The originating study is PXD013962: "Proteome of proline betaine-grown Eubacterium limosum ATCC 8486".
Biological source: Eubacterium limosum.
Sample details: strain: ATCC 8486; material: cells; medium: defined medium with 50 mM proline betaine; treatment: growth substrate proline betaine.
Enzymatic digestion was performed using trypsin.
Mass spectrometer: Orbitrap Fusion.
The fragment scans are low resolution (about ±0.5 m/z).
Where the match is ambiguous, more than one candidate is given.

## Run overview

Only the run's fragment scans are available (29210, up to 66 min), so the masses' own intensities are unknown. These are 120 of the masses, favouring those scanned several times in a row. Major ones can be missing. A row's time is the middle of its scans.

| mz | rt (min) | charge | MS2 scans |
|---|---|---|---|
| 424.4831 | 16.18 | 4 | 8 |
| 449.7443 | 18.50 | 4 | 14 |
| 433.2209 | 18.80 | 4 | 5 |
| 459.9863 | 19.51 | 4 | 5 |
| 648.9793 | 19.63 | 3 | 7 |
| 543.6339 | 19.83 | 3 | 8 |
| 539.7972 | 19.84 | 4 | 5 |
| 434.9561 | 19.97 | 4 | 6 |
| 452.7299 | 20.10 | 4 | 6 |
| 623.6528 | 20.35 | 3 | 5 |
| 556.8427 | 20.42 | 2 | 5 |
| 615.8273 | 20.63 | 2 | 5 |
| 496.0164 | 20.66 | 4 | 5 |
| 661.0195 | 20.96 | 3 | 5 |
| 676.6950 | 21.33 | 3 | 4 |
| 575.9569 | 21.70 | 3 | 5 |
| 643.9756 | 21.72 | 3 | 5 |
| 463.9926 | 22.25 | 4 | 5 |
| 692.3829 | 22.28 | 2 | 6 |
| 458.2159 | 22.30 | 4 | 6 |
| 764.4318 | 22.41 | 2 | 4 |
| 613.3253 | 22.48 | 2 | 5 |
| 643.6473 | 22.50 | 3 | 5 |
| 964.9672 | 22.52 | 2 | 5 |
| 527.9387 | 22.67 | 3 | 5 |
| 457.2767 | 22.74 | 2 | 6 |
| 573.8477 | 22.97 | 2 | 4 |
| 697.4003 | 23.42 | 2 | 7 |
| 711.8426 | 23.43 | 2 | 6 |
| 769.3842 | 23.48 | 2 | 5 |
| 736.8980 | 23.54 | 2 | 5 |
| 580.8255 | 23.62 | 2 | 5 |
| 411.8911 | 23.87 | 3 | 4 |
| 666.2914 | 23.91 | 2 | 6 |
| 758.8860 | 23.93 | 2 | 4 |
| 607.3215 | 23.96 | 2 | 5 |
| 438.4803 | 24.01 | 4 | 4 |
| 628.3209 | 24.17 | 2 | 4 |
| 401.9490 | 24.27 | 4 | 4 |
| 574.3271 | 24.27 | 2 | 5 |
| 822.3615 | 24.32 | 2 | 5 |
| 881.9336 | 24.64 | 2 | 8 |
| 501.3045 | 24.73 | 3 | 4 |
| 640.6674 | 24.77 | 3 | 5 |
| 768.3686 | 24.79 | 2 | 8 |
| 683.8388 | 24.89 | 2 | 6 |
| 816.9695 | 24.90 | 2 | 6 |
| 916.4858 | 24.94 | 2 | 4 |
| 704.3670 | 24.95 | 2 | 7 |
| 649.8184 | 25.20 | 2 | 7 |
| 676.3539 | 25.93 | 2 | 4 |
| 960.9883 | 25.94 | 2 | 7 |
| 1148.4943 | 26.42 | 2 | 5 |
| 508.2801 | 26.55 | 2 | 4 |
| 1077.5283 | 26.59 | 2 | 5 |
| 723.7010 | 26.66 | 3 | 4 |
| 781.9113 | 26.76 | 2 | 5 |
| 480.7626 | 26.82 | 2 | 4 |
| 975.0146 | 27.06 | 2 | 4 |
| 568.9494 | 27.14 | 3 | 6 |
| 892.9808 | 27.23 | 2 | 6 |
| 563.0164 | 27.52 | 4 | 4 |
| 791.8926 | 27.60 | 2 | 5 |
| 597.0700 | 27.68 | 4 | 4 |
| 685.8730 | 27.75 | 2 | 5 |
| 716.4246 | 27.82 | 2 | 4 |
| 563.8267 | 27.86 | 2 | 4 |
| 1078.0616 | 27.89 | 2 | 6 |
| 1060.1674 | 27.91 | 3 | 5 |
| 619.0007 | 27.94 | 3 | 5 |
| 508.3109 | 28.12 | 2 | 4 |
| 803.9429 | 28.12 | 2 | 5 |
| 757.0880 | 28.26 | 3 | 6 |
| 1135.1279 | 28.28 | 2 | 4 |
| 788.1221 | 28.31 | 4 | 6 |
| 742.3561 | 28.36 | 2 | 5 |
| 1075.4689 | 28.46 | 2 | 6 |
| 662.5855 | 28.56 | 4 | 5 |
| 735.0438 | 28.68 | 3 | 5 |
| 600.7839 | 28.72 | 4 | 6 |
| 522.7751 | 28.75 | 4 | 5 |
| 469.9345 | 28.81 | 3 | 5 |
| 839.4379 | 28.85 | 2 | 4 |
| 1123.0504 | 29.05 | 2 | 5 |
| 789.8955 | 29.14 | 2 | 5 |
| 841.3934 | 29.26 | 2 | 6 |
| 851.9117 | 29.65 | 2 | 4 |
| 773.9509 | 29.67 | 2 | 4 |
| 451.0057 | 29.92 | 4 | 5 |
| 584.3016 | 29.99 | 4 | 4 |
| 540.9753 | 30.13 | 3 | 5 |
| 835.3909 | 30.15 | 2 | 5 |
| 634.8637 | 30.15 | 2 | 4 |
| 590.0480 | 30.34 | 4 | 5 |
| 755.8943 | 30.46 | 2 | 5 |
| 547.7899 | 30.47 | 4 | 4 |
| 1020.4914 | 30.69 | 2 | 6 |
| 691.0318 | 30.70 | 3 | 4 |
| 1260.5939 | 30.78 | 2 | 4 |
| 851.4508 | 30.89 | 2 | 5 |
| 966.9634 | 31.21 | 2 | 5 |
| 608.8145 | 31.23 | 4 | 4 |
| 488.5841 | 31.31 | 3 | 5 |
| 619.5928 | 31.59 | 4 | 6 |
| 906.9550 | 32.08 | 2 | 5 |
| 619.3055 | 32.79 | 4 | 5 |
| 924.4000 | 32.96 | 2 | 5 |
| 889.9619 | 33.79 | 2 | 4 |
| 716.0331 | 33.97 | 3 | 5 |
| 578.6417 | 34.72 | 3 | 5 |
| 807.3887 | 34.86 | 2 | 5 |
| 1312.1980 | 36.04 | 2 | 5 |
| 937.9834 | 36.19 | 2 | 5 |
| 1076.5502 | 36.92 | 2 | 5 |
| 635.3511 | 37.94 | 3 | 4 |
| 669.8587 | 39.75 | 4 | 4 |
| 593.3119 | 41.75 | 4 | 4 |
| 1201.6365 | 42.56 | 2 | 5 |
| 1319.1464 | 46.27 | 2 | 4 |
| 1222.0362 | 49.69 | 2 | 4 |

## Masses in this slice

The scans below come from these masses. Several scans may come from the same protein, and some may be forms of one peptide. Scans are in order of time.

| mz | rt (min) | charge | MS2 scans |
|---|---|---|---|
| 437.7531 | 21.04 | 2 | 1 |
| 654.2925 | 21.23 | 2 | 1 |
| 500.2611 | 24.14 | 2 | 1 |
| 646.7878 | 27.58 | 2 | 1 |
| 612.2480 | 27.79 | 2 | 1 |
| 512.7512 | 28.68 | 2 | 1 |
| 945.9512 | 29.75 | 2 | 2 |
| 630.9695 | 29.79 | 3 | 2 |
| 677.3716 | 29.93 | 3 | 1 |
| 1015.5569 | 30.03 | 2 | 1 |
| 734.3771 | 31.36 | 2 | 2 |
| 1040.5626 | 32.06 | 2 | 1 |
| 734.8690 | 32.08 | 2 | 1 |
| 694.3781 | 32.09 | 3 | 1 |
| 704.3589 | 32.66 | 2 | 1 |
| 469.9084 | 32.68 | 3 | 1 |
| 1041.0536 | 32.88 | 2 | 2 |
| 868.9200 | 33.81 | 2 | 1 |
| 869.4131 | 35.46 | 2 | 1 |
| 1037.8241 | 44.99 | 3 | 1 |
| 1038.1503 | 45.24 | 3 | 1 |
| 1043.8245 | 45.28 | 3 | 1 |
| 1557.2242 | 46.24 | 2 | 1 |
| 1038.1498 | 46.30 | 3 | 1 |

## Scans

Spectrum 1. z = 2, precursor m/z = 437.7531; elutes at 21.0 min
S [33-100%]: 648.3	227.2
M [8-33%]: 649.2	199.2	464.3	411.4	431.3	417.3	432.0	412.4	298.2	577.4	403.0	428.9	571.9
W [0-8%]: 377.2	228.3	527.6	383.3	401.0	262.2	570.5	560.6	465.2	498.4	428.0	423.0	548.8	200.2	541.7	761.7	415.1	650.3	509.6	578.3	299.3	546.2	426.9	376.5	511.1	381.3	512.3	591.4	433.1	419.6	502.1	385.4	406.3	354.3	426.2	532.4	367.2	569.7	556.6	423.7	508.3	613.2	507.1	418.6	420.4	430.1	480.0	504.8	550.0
Possible peptides:
1) IIAISN(deam)SR (99%)
From: Glutamate dehydrogenase (B2M23_12815, A0AAC9QVE4)
Fragment ions: y6 648.3, b2 227.2, y6 isotope 649.2, a2 199.2, y4 464.3, b4 411.4, b3 298.2, y5 577.4, parent-H2O++ 428.9, y3 377.2, a4 383.3, y2 262.2, y4 isotope 465.2, b5 498.4, y5 isotope 578.3, y7++ 381.3

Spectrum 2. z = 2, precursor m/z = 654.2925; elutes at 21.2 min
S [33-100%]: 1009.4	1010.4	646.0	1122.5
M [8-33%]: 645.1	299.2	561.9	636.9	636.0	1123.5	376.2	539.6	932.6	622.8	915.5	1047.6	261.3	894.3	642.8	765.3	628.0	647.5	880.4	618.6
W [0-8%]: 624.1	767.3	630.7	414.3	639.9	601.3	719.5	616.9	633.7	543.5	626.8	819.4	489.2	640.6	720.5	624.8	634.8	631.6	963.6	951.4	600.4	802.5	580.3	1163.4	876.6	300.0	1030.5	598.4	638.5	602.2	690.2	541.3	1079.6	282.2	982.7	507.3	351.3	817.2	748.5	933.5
Possible peptides:
1) NAIDEM(ox)ELDNK (99%)
From: Glutamate dehydrogenase (B2M23_12815, A0AAC9QVE4)
Fragment ions: y8 1009.4, y8 isotope 1010.4, y9 1122.5, parent-H2O++ 645.1, b3 299.2, y9++ 561.9, y9 isotope 1123.5, y3 376.2, b8 932.6, y2 261.3, y7 894.3, y6 765.3, b4 414.3, y5-NH3 601.3, b7 819.4, y4 489.2, y5-H2O 600.4, b9-NH3 1030.5, b6 690.2, b3-NH3 282.2, b8 isotope 933.5

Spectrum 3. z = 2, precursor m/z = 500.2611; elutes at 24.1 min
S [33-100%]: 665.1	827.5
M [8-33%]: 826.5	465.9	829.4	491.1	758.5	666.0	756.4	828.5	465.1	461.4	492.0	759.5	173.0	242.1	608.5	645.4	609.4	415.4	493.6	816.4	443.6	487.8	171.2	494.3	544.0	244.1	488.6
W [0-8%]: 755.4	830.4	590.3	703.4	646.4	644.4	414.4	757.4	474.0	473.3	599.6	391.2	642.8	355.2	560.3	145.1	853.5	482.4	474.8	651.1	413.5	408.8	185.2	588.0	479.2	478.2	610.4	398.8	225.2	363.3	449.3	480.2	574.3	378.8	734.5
Possible peptides:
1) TAAFN(deam)YAIK (98%)
From: Glutamate dehydrogenase (B2M23_12815, A0AAC9QVE4)
Fragment ions: y7 827.5, y6 756.4, y7 isotope 828.5, b2 173.0, y2-H2O 242.1, y4 494.3, b3 244.1, y6 isotope 757.4, b4 391.2, a2 145.1, b8 853.5, a5 478.2, y6++ 378.8

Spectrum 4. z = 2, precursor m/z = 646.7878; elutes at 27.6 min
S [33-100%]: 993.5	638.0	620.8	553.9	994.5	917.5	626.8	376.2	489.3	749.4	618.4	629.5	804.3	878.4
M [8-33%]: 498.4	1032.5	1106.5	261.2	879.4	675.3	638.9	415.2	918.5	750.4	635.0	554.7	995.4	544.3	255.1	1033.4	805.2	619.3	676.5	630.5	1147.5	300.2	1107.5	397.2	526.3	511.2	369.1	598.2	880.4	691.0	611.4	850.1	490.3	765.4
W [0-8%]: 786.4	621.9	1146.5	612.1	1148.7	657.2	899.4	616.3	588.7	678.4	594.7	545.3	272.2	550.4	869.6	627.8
Compared with scan 2, the neutral mass is about 15.01 Da lighter. Recurring here: scan 2's y2, y3 and y4. Shifted by that mass: that scan's b6 to 675.3, b7 to 804.3, b8 to 917.5.
Possible peptides:
1) N(deam)AIDEMELDNK (99%)
From: Glutamate dehydrogenase (B2M23_12815, A0AAC9QVE4)
Fragment ions: y8 993.5, parent-H2O++ 638.0, y9++ 553.9, y8 isotope 994.5, b8 917.5, y3 376.2, y4 489.3, y6 749.4, y5 618.4, b7 804.3, y7 878.4, b9 1032.5, y9 1106.5, y2 261.2, y7 isotope 879.4, b6 675.3, b4 415.2, b8 isotope 918.5, y6 isotope 750.4, b5 544.3, b9 isotope 1033.4, b7 isotope 805.2, y5 isotope 619.3, b3 300.2, y9 isotope 1107.5, b4-H2O 397.2, b5-H2O 526.3, y4 isotope 490.3, b7-H2O 786.4, b10 1146.5, b6-H2O 657.2, b8-H2O 899.4, b5 isotope 545.3, a3 272.2

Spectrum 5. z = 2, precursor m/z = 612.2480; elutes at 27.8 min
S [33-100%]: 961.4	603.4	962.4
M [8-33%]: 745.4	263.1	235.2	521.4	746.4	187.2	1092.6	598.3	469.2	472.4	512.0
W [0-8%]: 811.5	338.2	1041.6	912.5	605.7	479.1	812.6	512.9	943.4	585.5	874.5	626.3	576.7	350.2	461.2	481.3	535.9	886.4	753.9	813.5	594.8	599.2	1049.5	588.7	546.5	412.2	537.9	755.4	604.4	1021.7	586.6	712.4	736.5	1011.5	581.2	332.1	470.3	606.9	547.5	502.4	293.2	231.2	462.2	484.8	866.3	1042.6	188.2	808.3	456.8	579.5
Possible peptides:
1) MMSEFEMYR (99%)
From: Glutamate dehydrogenase (B2M23_12815, A0AAC9QVE4)
Fragment ions: y7 961.4, parent-H2O++ 603.4, y7 isotope 962.4, y5 745.4, b2 263.1, a2 235.2, y5 isotope 746.4, y8 1092.6, y4 598.3, y3 469.2, y7-H2O++ 472.4, y2 338.2, b4 479.1, y7-H2O 943.4, y6 874.5, b5 626.3, b3 350.2, b4-H2O 461.2, y7++ 481.3, b7 886.4, y4 isotope 599.2, b8 1049.5, y4-NH3 581.2, b3-H2O 332.1, y3 isotope 470.3

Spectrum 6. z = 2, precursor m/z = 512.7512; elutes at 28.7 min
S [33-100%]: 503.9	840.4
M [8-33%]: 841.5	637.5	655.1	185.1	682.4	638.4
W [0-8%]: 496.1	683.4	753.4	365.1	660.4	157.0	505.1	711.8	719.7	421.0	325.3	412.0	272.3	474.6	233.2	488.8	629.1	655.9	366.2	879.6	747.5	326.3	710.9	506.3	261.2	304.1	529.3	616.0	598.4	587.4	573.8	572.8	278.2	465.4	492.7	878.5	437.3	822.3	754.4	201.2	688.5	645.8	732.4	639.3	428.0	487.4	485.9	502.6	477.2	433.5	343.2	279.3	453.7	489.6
Possible peptides:
1) ALSAWMSMK (99%)
From: Glutamate dehydrogenase (B2M23_12815, A0AAC9QVE4)
Fragment ions: parent-H2O++ 503.9, y7 840.4, y7 isotope 841.5, b2 185.1, y5 682.4, y5 isotope 683.4, y6 753.4, y3 365.1, b6 660.4, a2 157.0, y7++ 421.0, b4-H2O 325.3, b3 272.3, b7 747.5, y2-NH3 261.2, y6 isotope 754.4

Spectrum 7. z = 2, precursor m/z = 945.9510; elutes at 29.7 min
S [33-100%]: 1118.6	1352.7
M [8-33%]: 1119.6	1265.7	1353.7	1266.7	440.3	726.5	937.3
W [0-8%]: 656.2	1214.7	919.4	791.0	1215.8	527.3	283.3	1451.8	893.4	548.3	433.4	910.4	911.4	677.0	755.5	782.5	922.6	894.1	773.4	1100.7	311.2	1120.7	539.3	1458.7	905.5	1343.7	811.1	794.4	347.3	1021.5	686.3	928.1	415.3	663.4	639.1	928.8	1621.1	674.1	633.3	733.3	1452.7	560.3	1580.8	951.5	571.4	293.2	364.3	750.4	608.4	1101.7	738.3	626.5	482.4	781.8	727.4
Possible peptides:
1) FYEVSFPVQMDDGTKK (99%)
From: Glutamate dehydrogenase (B2M23_12815, A0AAC9QVE4)
Fragment ions: y10 1118.6, y12 1352.7, y10 isotope 1119.6, y11 1265.7, y12 isotope 1353.7, y11 isotope 1266.7, b3 440.3, y13++ 726.5, parent-H2O++ 937.3, y14++ 791.0, a2 283.3, y13 1451.8, y5 548.3, y4 433.4, y12++ 677.0, b6-H2O 755.5, y8 922.6, b6 773.4, y10-H2O 1100.7, b2 311.2, b4 539.3, b12 1458.7, y8-NH3 905.5, b11 1343.7, y7 794.4, y9 1021.5, y4-H2O 415.3, y6 663.4, y11++ 633.3, y13 isotope 1452.7, y14 1580.8, b8-H2O 951.5, b2-H2O 293.2, b5-H2O 608.4, y10-H2O isotope 1101.7

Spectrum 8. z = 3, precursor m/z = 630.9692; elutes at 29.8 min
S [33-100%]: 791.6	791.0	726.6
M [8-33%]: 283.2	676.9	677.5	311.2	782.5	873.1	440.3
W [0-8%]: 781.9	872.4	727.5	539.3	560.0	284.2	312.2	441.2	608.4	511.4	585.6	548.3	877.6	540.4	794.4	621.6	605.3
The same neutral mass as scan 7, at another charge and at about the same time. Shared peaks include that scan's b2, b3, b4, y5, y7, y12++, y13++ and y14++.
Possible peptides:
1) FYEVSFPVQMDDGTKK (99%)
From: Glutamate dehydrogenase (B2M23_12815, A0AAC9QVE4)
Fragment ions: y14++ 791.0, y13++ 726.6, a2 283.2, y12++ 676.9, b2 311.2, b15++ 873.1, b3 440.3, y14-H2O++ 781.9, y15++ 872.4, b4 539.3, y10++ 560.0, b3 isotope 441.2, b5-H2O 608.4, y5 548.3, b4 isotope 540.4, y7 794.4

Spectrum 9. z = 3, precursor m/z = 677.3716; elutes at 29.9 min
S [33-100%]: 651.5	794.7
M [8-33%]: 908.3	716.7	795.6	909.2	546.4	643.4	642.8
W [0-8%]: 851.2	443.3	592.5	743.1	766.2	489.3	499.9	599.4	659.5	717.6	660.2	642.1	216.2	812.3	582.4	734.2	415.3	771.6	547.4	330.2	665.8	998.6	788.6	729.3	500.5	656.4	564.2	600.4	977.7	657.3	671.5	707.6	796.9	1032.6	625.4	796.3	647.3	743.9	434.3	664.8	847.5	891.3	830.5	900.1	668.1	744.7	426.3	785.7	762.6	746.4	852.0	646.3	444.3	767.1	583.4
Possible peptides:
1) SQNIGVFTGKPLELGGSLGR (99%)
From: Glutamate dehydrogenase (B2M23_12815, A0AAC9QVE4)
Fragment ions: y16++ 794.7, y18++ 908.3, y14++ 716.7, y6 546.4, y13++ 642.8, y17++ 851.2, b4 443.3, y12++ 592.5, b14++ 743.1, y15++ 766.2, y5 489.3, y10++ 499.9, b6 599.4, y7 659.5, b2 216.2, b6-NH3 582.4, y6 isotope 547.4, b3 330.2, y10 998.6, y8 788.6, b7-NH3 729.3, b6 isotope 600.4, b10 1032.6, b4 isotope 444.3, b6-NH3 isotope 583.4

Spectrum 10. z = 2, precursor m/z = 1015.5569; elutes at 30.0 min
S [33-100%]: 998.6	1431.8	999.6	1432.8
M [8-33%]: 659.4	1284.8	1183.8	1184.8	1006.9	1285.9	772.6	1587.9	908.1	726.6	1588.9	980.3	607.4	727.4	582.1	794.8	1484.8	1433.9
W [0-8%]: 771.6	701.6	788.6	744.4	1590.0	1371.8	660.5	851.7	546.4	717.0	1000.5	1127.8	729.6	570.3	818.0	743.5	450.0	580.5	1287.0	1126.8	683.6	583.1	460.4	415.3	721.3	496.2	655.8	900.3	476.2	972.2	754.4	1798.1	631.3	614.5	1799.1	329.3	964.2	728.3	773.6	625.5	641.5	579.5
The same neutral mass as scan 9, in a different charge state and at about the same time. The peaks in common include scan 9's y6, y7, y8, y10, y16++ and y18++.
Possible peptides:
1) SQNIGVFTGKPLELGGSLGR (99%)
From: Glutamate dehydrogenase (B2M23_12815, A0AAC9QVE4)
Fragment ions: y10 998.6, y14 1431.8, y10 isotope 999.6, y14 isotope 1432.8, y7 659.4, y13 1284.8, y12 1183.8, y12 isotope 1184.8, parent-H2O++ 1006.9, y13 isotope 1285.9, y16 1587.9, y18++ 908.1, y16 isotope 1588.9, y16++ 794.8, b14 1484.8, y8 788.6, b13 1371.8, y7 isotope 660.5, y6 546.4, y11 1126.8, y19++ 972.2, y18-NH3 1798.1, y7-H2O 641.5

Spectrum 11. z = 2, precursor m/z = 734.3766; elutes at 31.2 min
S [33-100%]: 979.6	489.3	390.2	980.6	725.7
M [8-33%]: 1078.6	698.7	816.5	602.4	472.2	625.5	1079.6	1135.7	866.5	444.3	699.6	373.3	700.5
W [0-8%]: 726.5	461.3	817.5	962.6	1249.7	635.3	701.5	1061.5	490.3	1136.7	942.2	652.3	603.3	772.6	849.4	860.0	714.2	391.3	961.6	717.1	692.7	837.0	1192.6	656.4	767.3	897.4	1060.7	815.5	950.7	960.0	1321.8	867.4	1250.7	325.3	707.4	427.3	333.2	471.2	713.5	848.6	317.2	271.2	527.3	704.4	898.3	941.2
Possible peptides:
1) AFNGVYDVLVNEK (99%)
From: Glutamate dehydrogenase (B2M23_12815, A0AAC9QVE4)
Fragment ions: y8 979.6, y4 or b5 489.3, y3 or b4 390.2, y8 isotope 980.6, parent-H2O++ 725.7, y9 1078.6, y7 816.5, y5 602.4, b5-NH3 472.2, y11++ 625.5, y9 isotope 1079.6, y10 1135.7, b8 866.5, y3-NH3 or b4-NH3 373.3, a5 461.3, y7 isotope 817.5, y11 1249.7, b6-NH3 635.3, y10 isotope 1136.7, b6 652.3, y5 isotope 603.3, b8-NH3 849.4, b11 1192.6, b7 767.3, b12 1321.8, b8 isotope 867.4, y11 isotope 1250.7, b3 333.2

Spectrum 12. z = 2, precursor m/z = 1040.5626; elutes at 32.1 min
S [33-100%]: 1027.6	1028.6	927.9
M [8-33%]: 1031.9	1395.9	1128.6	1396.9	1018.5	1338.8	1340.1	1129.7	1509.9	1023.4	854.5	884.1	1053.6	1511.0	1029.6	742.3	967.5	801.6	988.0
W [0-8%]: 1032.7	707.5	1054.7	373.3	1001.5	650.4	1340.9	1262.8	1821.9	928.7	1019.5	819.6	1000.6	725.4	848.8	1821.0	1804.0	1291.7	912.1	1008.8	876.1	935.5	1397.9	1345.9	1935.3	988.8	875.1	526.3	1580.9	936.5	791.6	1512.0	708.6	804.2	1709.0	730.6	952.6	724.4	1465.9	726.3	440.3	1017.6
Possible peptides:
1) IISEGANGPLTPEADEILIK (99%)
From: Glutamate dehydrogenase (B2M23_12815, A0AAC9QVE4)
Fragment ions: y9 1027.6, y9 isotope 1028.6, y18++ 927.9, parent-H2O++ 1031.9, y13 1395.9, y10 1128.6, y13 isotope 1396.9, y12 1338.8, y10 isotope 1129.7, y14 1509.9, y17++ 884.1, b11 1053.6, y14 isotope 1511.0, b8 742.3, y7 801.6, b11 isotope 1054.7, y3 373.3, b18 isotope 1821.9, y16++ 819.6, b8-NH3 725.4, b18 1821.0, b18-NH3 1804.0, b10-NH3 935.5, y17-H2O++ 875.1, y15 1580.9, y6 730.6, b10 952.6, b8-H2O 724.4

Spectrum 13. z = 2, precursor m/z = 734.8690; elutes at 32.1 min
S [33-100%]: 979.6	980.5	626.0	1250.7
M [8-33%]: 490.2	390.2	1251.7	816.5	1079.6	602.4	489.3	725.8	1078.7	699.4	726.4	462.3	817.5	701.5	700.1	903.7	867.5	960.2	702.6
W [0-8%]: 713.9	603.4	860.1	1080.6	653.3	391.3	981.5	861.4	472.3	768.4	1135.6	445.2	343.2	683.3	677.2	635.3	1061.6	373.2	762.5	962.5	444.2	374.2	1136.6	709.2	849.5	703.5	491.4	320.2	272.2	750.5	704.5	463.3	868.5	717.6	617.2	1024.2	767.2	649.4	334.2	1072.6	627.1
Against scan 11, this peptide measures about 0.98 Da heavier. Recurring here: scan 11's y5, y7, y8, y9, y10 and y11++.
Possible peptides:
1) AFN(deam)GVYDVLVNEK (99%)
From: Glutamate dehydrogenase (B2M23_12815, A0AAC9QVE4)
Fragment ions: y8 979.6, y11++ 626.0, y11 1250.7, b5 490.2, y3 390.2, y11 isotope 1251.7, y7 816.5, b10 1079.6, y5 602.4, y4 489.3, parent-H2O++ 725.8, y9 1078.7, y12++ 699.4, a5 462.3, y7 isotope 817.5, y6 701.5, b8 867.5, y5 isotope 603.4, b10 isotope 1080.6, b6 653.3, b4 391.3, b7 768.4, y10 1135.6, b6-H2O 635.3, y10 isotope 1136.6, b8-H2O 849.5, b5 isotope 491.4, b7-H2O 750.5, b8 isotope 868.5, b3 334.2

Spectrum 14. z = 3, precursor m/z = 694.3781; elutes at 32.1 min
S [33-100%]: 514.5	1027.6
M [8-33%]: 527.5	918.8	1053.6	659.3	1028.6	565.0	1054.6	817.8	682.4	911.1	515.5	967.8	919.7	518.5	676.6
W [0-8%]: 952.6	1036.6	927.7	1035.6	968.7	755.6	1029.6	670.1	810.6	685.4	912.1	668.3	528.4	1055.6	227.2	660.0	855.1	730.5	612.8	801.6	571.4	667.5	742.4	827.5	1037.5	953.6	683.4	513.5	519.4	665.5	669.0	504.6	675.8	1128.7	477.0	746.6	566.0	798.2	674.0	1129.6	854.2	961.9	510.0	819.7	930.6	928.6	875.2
Possible peptides:
1) IISEGANGPLTPEADEILIK as its M+1 isotope (99%)
From: Glutamate dehydrogenase (B2M23_12815, A0AAC9QVE4)
Fragment ions: y9++ 514.5, y9 1027.6, b11++ 527.5, y18-H2O++ 918.8, b11 1053.6, y9 isotope 1028.6, y10++ 565.0, b11 isotope 1054.6, b18++ 911.1, b19++ 967.8, b11-H2O++ 518.5, b10 952.6, y18++ 927.7, b11-H2O 1035.6, y14++ 755.6, y12++ 670.1, b7 685.4, b7-NH3 668.3, b2 227.2, y6 730.5, y7 801.6, b6 571.4, b8 742.4, b10 isotope 953.6, b14++ 675.8, y10 1128.7, b10++ 477.0, y10 isotope 1129.6, y8 930.6

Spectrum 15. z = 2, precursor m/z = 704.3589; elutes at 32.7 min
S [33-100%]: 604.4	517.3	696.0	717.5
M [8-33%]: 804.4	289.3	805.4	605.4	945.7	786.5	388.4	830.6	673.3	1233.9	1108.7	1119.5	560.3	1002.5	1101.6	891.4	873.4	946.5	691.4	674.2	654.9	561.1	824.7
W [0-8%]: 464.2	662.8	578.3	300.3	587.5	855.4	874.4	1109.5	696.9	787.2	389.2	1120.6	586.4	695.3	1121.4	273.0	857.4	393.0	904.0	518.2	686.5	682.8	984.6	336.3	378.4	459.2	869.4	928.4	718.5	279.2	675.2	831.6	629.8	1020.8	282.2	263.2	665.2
Possible peptides:
1) EAVYDLLSEVNR (99%)
From: Glutamate dehydrogenase (B2M23_12815, A0AAC9QVE4)
Fragment ions: y5 604.4, y4 517.3, y6 717.5, b7 804.4, y2 289.3, y5 isotope 605.4, y8 945.7, b7-H2O 786.5, y3 388.4, y7 830.6, b6-H2O 673.3, b11 1233.9, y9 1108.7, b10 1119.5, b5-H2O 560.3, b9-H2O 1002.5, b10-H2O 1101.6, b8 891.4, b8-H2O 873.4, y8 isotope 946.5, b6 691.4, b6-H2O isotope 674.2, b5 578.3, b3 300.3, y5-NH3 587.5, b8-H2O isotope 874.4, y9 isotope 1109.5, y3 isotope 389.2, b10 isotope 1120.6, y5-H2O 586.4, y4 isotope 518.2, y6 isotope 718.5, y7 isotope 831.6, b3-H2O 282.2

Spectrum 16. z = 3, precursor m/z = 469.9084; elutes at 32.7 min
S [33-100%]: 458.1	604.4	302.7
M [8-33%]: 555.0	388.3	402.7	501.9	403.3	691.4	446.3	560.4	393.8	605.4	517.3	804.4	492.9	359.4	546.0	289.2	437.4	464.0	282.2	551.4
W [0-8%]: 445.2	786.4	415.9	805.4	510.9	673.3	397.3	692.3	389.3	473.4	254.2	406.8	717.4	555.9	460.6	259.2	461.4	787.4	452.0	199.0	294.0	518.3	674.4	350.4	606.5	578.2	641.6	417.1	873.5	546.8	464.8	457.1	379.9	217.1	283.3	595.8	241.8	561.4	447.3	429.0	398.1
The same neutral mass as scan 15, in a different charge state and at about the same time. Shared peaks include scan 15's b5, b6, b7, y2, y3, y4, y5 and y6.
Possible peptides:
1) EAVYDLLSEVNR (99%)
From: Glutamate dehydrogenase (B2M23_12815, A0AAC9QVE4)
Fragment ions: y5 604.4, y5++ 302.7, y9++ 555.0, y3 388.3, b7++ 402.7, b9-H2O++ 501.9, b6 691.4, b8++ 446.3, b10++ 560.4, b7-H2O++ 393.8, y5 isotope 605.4, y4 517.3, b7 804.4, y6++ 359.4, y9-H2O++ 546.0, y2 289.2, b8-H2O++ 437.4, parent-H2O+++ 464.0, b3-H2O 282.2, b10-H2O++ 551.4, b4-H2O 445.2, b7-H2O 786.4, y7++ 415.9, b7 isotope 805.4, b9++ 510.9, b6-H2O 673.3, b6 isotope 692.3, y3 isotope 389.3, y8++ 473.4, y7-H2O++ 406.8, y6 717.4, y4++ 259.2, b7-H2O isotope 787.4, y4 isotope 518.3, b6-H2O isotope 674.4, b5 578.2

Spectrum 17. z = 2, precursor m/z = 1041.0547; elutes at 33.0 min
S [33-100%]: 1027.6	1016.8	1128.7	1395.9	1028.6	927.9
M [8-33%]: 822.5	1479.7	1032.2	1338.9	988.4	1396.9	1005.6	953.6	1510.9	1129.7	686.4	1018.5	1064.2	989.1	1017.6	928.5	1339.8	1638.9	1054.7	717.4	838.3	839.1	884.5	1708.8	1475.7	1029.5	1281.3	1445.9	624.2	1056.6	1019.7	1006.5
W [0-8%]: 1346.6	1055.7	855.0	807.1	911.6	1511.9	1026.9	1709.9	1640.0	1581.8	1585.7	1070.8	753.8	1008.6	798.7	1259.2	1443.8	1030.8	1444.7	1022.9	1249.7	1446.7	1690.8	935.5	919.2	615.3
Relative to scan 12, the neutral mass is about 0.98 Da heavier. Recurring here: scan 12's y9, y10, y12, y13, y17++ and y18++.
Possible peptides:
1) IISEGAN(deam)GPLTPEADEILIK (98%)
From: Glutamate dehydrogenase (B2M23_12815, A0AAC9QVE4)
Fragment ions: y9 1027.6, y10 1128.7, y13 1395.9, y9 isotope 1028.6, y18++ 927.9, b9-H2O 822.5, parent-H2O++ 1032.2, y12 1338.9, y13 isotope 1396.9, b10 953.6, y14 1510.9, y10 isotope 1129.7, b7 686.4, y12 isotope 1339.8, y16 1638.9, b11 1054.7, y17++ 884.5, b17 1708.8, b11 isotope 1055.7, y14 isotope 1511.9, b17 isotope 1709.9, y16 isotope 1640.0, y15 1581.8, b17-H2O 1690.8, b10-H2O 935.5, y18-H2O++ 919.2

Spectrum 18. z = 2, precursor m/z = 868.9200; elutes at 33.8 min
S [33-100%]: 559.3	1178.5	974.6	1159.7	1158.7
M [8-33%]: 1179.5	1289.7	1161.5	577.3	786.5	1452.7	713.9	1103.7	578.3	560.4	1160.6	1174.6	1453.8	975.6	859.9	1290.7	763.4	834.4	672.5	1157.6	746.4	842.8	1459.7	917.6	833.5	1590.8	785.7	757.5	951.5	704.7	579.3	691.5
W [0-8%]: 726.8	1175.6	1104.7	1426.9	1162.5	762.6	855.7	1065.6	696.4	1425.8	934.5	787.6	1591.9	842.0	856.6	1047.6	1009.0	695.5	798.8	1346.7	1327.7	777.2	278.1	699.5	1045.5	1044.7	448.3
Possible peptides:
1) NGLYDAEGMNIPALMK (99%)
From: Glutamate dehydrogenase (B2M23_12815, A0AAC9QVE4)
Fragment ions: y5 559.3, b11 1178.5, y9 974.6, b11 isotope 1179.5, y12 1289.7, b11-NH3 1161.5, y7 786.5, y13 1452.7, y10 1103.7, y5 isotope 560.4, y11 1174.6, y13 isotope 1453.8, y9 isotope 975.6, parent-H2O++ 859.9, y12 isotope 1290.7, b7 763.4, y6 672.5, y11-NH3 1157.6, b7-NH3 746.4, b14 1459.7, y8 917.6, b15 1590.8, b9 951.5, y13++ 726.8, y11 isotope 1175.6, y10 isotope 1104.7, b11-NH3 isotope 1162.5, b10 1065.6, b9-NH3 934.5, y7 isotope 787.6, b15 isotope 1591.9, b13 1346.7, y2 278.1, b4 448.3

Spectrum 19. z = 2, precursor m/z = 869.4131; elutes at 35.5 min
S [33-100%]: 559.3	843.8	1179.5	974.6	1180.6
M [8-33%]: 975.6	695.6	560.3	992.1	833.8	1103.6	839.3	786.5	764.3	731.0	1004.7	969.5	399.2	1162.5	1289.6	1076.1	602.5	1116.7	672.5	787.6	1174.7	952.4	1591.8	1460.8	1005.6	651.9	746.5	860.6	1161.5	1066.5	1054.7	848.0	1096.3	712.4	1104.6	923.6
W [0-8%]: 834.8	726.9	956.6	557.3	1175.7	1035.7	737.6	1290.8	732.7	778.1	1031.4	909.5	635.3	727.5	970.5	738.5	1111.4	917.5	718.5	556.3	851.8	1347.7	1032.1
Relative to scan 18, this peptide measures about 0.99 Da heavier. The peaks in common include scan 18's y6, y7, y8, y9, y10, y11, y12 and y13++.
Possible peptides:
1) N(deam)GLYDAEGMNIPALMK (98%)
From: Glutamate dehydrogenase (B2M23_12815, A0AAC9QVE4)
Fragment ions: y5 559.3, b11 1179.5, y9 974.6, b11 isotope 1180.6, y9 isotope 975.6, y5 isotope 560.3, y10 1103.6, y7 786.5, b7 764.3, b11-NH3 1162.5, y12 1289.6, y6 672.5, y7 isotope 787.6, y11 1174.7, b9 952.4, b15 1591.8, b14 1460.8, parent-H2O++ 860.6, b11-H2O 1161.5, b10 1066.5, y10 isotope 1104.6, y13++ 726.9, y9-H2O 956.6, y11 isotope 1175.7, y12 isotope 1290.8, b6 635.3, y8 917.5, b13 1347.7

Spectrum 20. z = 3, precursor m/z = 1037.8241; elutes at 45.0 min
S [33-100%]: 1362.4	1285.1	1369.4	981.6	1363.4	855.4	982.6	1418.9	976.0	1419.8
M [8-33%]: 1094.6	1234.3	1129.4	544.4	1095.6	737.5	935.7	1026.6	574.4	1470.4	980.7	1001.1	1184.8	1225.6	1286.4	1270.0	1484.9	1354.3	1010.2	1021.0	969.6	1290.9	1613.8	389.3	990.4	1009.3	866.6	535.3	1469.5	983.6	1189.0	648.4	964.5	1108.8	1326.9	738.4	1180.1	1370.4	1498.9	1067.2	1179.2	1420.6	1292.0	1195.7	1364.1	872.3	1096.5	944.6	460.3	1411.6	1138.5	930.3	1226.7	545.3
Possible peptides:
1) FDIPAPDVNTNGQIMSWMIDEYNAITR (99%)
From: Glutamate dehydrogenase (B2M23_12815, A0AAC9QVE4)
Fragment ions: b24++ 1362.4, y8 981.6, b8 855.4, y8 isotope 982.6, b25++ 1418.9, y9 1094.6, y19++ 1129.4, b5 544.4, y9 isotope 1095.6, y6 737.5, y5 574.4, y10 1225.6, b22++ 1270.0, b9 969.6, b15 1613.8, y3 389.3, y7 866.6, b26++ 1469.5, y8-NH3 or y16++ 964.5, b23++ 1326.9, y12 1498.9, y14++ 872.3, y4 460.3, y11 1411.6, y10 isotope 1226.7, b5 isotope 545.3

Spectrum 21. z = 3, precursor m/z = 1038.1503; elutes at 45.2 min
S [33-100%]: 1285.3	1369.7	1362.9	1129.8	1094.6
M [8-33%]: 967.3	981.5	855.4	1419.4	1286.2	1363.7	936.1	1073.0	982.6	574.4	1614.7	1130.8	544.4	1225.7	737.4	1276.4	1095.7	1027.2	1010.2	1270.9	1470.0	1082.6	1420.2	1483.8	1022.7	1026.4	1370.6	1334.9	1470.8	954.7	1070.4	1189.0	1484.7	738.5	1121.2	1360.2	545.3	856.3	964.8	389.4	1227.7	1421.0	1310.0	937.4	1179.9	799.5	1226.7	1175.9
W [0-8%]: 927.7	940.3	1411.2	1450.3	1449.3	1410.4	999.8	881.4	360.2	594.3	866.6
Against scan 20, the neutral mass is about 0.98 Da heavier. The peaks in common include scan 20's y3, y5, y6, y7, y8, y9, y10 and y19++.
Possible peptides:
1) FDIPAPDVNTN(deam)GQIMSWMIDEYNAITR (85%)
2) FDIPAPDVNTNGQ(deam)IMSWMIDEYNAITR (5%)
The doubt is over which residue is modified.
From: Glutamate dehydrogenase (B2M23_12815, A0AAC9QVE4)
Fragment ions (top candidate): y22++ 1285.3, b24++ 1362.9, y19++ 1129.8, y9 1094.6, y8 981.5, b8 855.4, b25++ 1419.4, y15++ 936.1, y8 isotope 982.6, y5 574.4, b15 1614.7, b5 544.4, y10 1225.7, y6 737.4, y22-H2O++ 1276.4, y9 isotope 1095.7, b18++ 1010.2, b26++ 1470.0, b14 1483.8, b10 1070.4, b21++ 1189.0, b14 isotope 1484.7, y6 isotope 738.5, y24-H2O++ 1360.2, b8 isotope 856.3, y16++ 964.8, y3 389.4, y21-H2O++ 1227.7, y10 isotope 1226.7, b25-H2O++ 1410.4, y7 866.6

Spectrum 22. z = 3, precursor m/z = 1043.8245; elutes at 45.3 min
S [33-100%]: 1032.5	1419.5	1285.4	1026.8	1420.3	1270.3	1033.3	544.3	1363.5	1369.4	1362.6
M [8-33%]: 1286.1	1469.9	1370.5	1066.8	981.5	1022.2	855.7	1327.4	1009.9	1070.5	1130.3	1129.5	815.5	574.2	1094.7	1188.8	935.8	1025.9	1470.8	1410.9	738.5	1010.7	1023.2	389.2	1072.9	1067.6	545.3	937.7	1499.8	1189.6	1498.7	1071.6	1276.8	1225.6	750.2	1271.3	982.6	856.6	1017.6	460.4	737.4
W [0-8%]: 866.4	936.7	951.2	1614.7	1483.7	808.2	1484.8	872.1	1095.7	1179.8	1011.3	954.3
Possible peptides:
1) FDIPAPDVNTNGQIM(ox)SWMIDEYNAITR as its M+2 isotope (95%)
From: Glutamate dehydrogenase (B2M23_12815, A0AAC9QVE4)
Fragment ions: b5 544.3, y8 981.5, b10 1070.5, b15++ 815.5, y5 574.2, y9 1094.7, y3 389.2, b5 isotope 545.3, y12 isotope 1499.8, y12 1498.7, b10 isotope 1071.6, y10 1225.6, y8 isotope 982.6, b18++ 1017.6, y4 460.4, y6 737.4, y7 866.4, y9 isotope 1095.7

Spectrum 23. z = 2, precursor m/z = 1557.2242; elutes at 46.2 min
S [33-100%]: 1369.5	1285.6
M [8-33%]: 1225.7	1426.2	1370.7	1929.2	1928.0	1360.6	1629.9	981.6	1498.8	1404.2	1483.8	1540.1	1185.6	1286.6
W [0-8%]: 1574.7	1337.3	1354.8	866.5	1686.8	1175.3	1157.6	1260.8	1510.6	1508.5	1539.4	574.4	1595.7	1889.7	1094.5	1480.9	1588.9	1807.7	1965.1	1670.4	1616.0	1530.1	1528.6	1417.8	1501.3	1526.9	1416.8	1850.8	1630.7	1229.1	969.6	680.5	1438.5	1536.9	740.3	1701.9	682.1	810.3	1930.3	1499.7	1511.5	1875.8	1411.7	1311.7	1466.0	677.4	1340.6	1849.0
Possible peptides:
1) FDIPAPDVNTN(deam)GQIMSWMIDEYNAITR as its M+1 isotope (85%)
From: Glutamate dehydrogenase (B2M23_12815, A0AAC9QVE4)
Fragment ions: y24++ 1369.5, y10 1225.7, b13 1370.7, y16 isotope 1929.2, y16 1928.0, y13 1629.9, y8 981.6, y12 1498.8, b14 1483.8, b11 1185.6, y7 866.5, a11 1157.6, y5 574.4, y9 1094.5, y13 isotope 1630.7, b9 969.6, b16 1701.9, y12 isotope 1499.7, y11 1411.7

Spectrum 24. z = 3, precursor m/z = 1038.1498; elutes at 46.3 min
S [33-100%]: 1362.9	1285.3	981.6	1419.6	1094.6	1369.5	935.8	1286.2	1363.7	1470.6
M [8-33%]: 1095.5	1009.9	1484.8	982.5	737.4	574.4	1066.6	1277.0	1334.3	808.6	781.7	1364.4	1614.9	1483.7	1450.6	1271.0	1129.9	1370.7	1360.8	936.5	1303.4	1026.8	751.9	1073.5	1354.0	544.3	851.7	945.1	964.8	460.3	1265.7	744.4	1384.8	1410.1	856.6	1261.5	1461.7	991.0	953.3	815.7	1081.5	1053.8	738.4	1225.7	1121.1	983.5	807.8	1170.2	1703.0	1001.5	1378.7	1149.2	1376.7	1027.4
The same precursor as scan 21. Recurring here: that scan's y5, y6, y8, y9, y10, y16++, y19++ and y22++.
Possible peptides:
1) FDIPAPDVNTN(deam)GQIMSWMIDEYNAITR (70%)
2) FDIPAPDVN(deam)TNGQIMSWMIDEYNAITR (15%)
3) FDIPAPDVNTNGQ(deam)IMSWMIDEYNAITR (15%)
The doubt is over which residue is modified.
From: Glutamate dehydrogenase (B2M23_12815, A0AAC9QVE4)
Fragment ions (top candidate): b24++ 1362.9, y22++ 1285.3, y8 981.6, b25++ 1419.6, y9 1094.6, y24++ 1369.5, y15++ or b17-H2O++ 935.8, y9 isotope 1095.5, b18++ 1009.9, y8 isotope 982.5, y6 737.4, y5 574.4, b19++ 1066.6, b14 1483.7, y19++ 1129.9, b5 544.3, b16++ 851.7, y16++ 964.8, y4 460.3, y13++ 815.7, y6 isotope 738.4, y10 1225.7, b15++ 807.8, y20-H2O++ 1170.2

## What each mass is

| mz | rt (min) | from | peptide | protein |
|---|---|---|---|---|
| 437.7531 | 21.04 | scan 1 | IIAISN(deam)SR | Glutamate dehydrogenase (A0AAC9QVE4) |
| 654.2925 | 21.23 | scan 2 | NAIDEM(ox)ELDNK | Glutamate dehydrogenase (A0AAC9QVE4) |
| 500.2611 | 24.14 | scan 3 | TAAFN(deam)YAIK | Glutamate dehydrogenase (A0AAC9QVE4) |
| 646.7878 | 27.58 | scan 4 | N(deam)AIDEMELDNK | Glutamate dehydrogenase (A0AAC9QVE4) |
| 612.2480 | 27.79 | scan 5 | MMSEFEMYR | Glutamate dehydrogenase (A0AAC9QVE4) |
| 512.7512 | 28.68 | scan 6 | ALSAWMSMK | Glutamate dehydrogenase (A0AAC9QVE4) |
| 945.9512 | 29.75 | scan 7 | FYEVSFPVQMDDGTKK | Glutamate dehydrogenase (A0AAC9QVE4) |
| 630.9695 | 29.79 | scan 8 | FYEVSFPVQMDDGTKK | Glutamate dehydrogenase (A0AAC9QVE4) |
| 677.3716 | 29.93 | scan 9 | SQNIGVFTGKPLELGGSLGR | Glutamate dehydrogenase (A0AAC9QVE4) |
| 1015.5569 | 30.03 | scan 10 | SQNIGVFTGKPLELGGSLGR | Glutamate dehydrogenase (A0AAC9QVE4) |
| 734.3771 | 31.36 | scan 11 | AFNGVYDVLVNEK | Glutamate dehydrogenase (A0AAC9QVE4) |
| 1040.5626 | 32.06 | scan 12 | IISEGANGPLTPEADEILIK | Glutamate dehydrogenase (A0AAC9QVE4) |
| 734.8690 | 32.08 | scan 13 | AFN(deam)GVYDVLVNEK | Glutamate dehydrogenase (A0AAC9QVE4) |
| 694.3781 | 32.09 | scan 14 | IISEGANGPLTPEADEILIK as its M+1 isotope | Glutamate dehydrogenase (A0AAC9QVE4) |
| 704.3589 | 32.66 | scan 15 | EAVYDLLSEVNR | Glutamate dehydrogenase (A0AAC9QVE4) |
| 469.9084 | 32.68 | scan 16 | EAVYDLLSEVNR | Glutamate dehydrogenase (A0AAC9QVE4) |
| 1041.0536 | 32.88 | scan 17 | IISEGAN(deam)GPLTPEADEILIK | Glutamate dehydrogenase (A0AAC9QVE4) |
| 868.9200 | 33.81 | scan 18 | NGLYDAEGMNIPALMK | Glutamate dehydrogenase (A0AAC9QVE4) |
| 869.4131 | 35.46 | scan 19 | N(deam)GLYDAEGMNIPALMK | Glutamate dehydrogenase (A0AAC9QVE4) |
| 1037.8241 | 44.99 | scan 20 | FDIPAPDVNTNGQIMSWMIDEYNAITR | Glutamate dehydrogenase (A0AAC9QVE4) |
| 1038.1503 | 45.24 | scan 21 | FDIPAPDVNTN(deam)GQIMSWMIDEYNAITR (site uncertain) | Glutamate dehydrogenase (A0AAC9QVE4) |
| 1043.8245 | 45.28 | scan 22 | FDIPAPDVNTNGQIM(ox)SWMIDEYNAITR as its M+2 isotope | Glutamate dehydrogenase (A0AAC9QVE4) |
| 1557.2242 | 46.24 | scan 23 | FDIPAPDVNTN(deam)GQIMSWMIDEYNAITR as its M+1 isotope | Glutamate dehydrogenase (A0AAC9QVE4) |
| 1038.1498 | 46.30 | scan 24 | FDIPAPDVNTN(deam)GQIMSWMIDEYNAITR (site uncertain) | Glutamate dehydrogenase (A0AAC9QVE4) |

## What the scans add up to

- Scans 1, 2, 3, 4, 5, 6, 7, 8, 9, 10, 11, 12, 13, 14, 15, 16, 17, 18, 19, 20, 21, 22, 23 and 24: 12 peptides of Glutamate dehydrogenase (B2M23_12815, A0AAC9QVE4). These scans cover residues 1-9, 14-52, 85-93, 139-185, 236-259, 311-330, 378-390 and 396-404 of its 416 residues.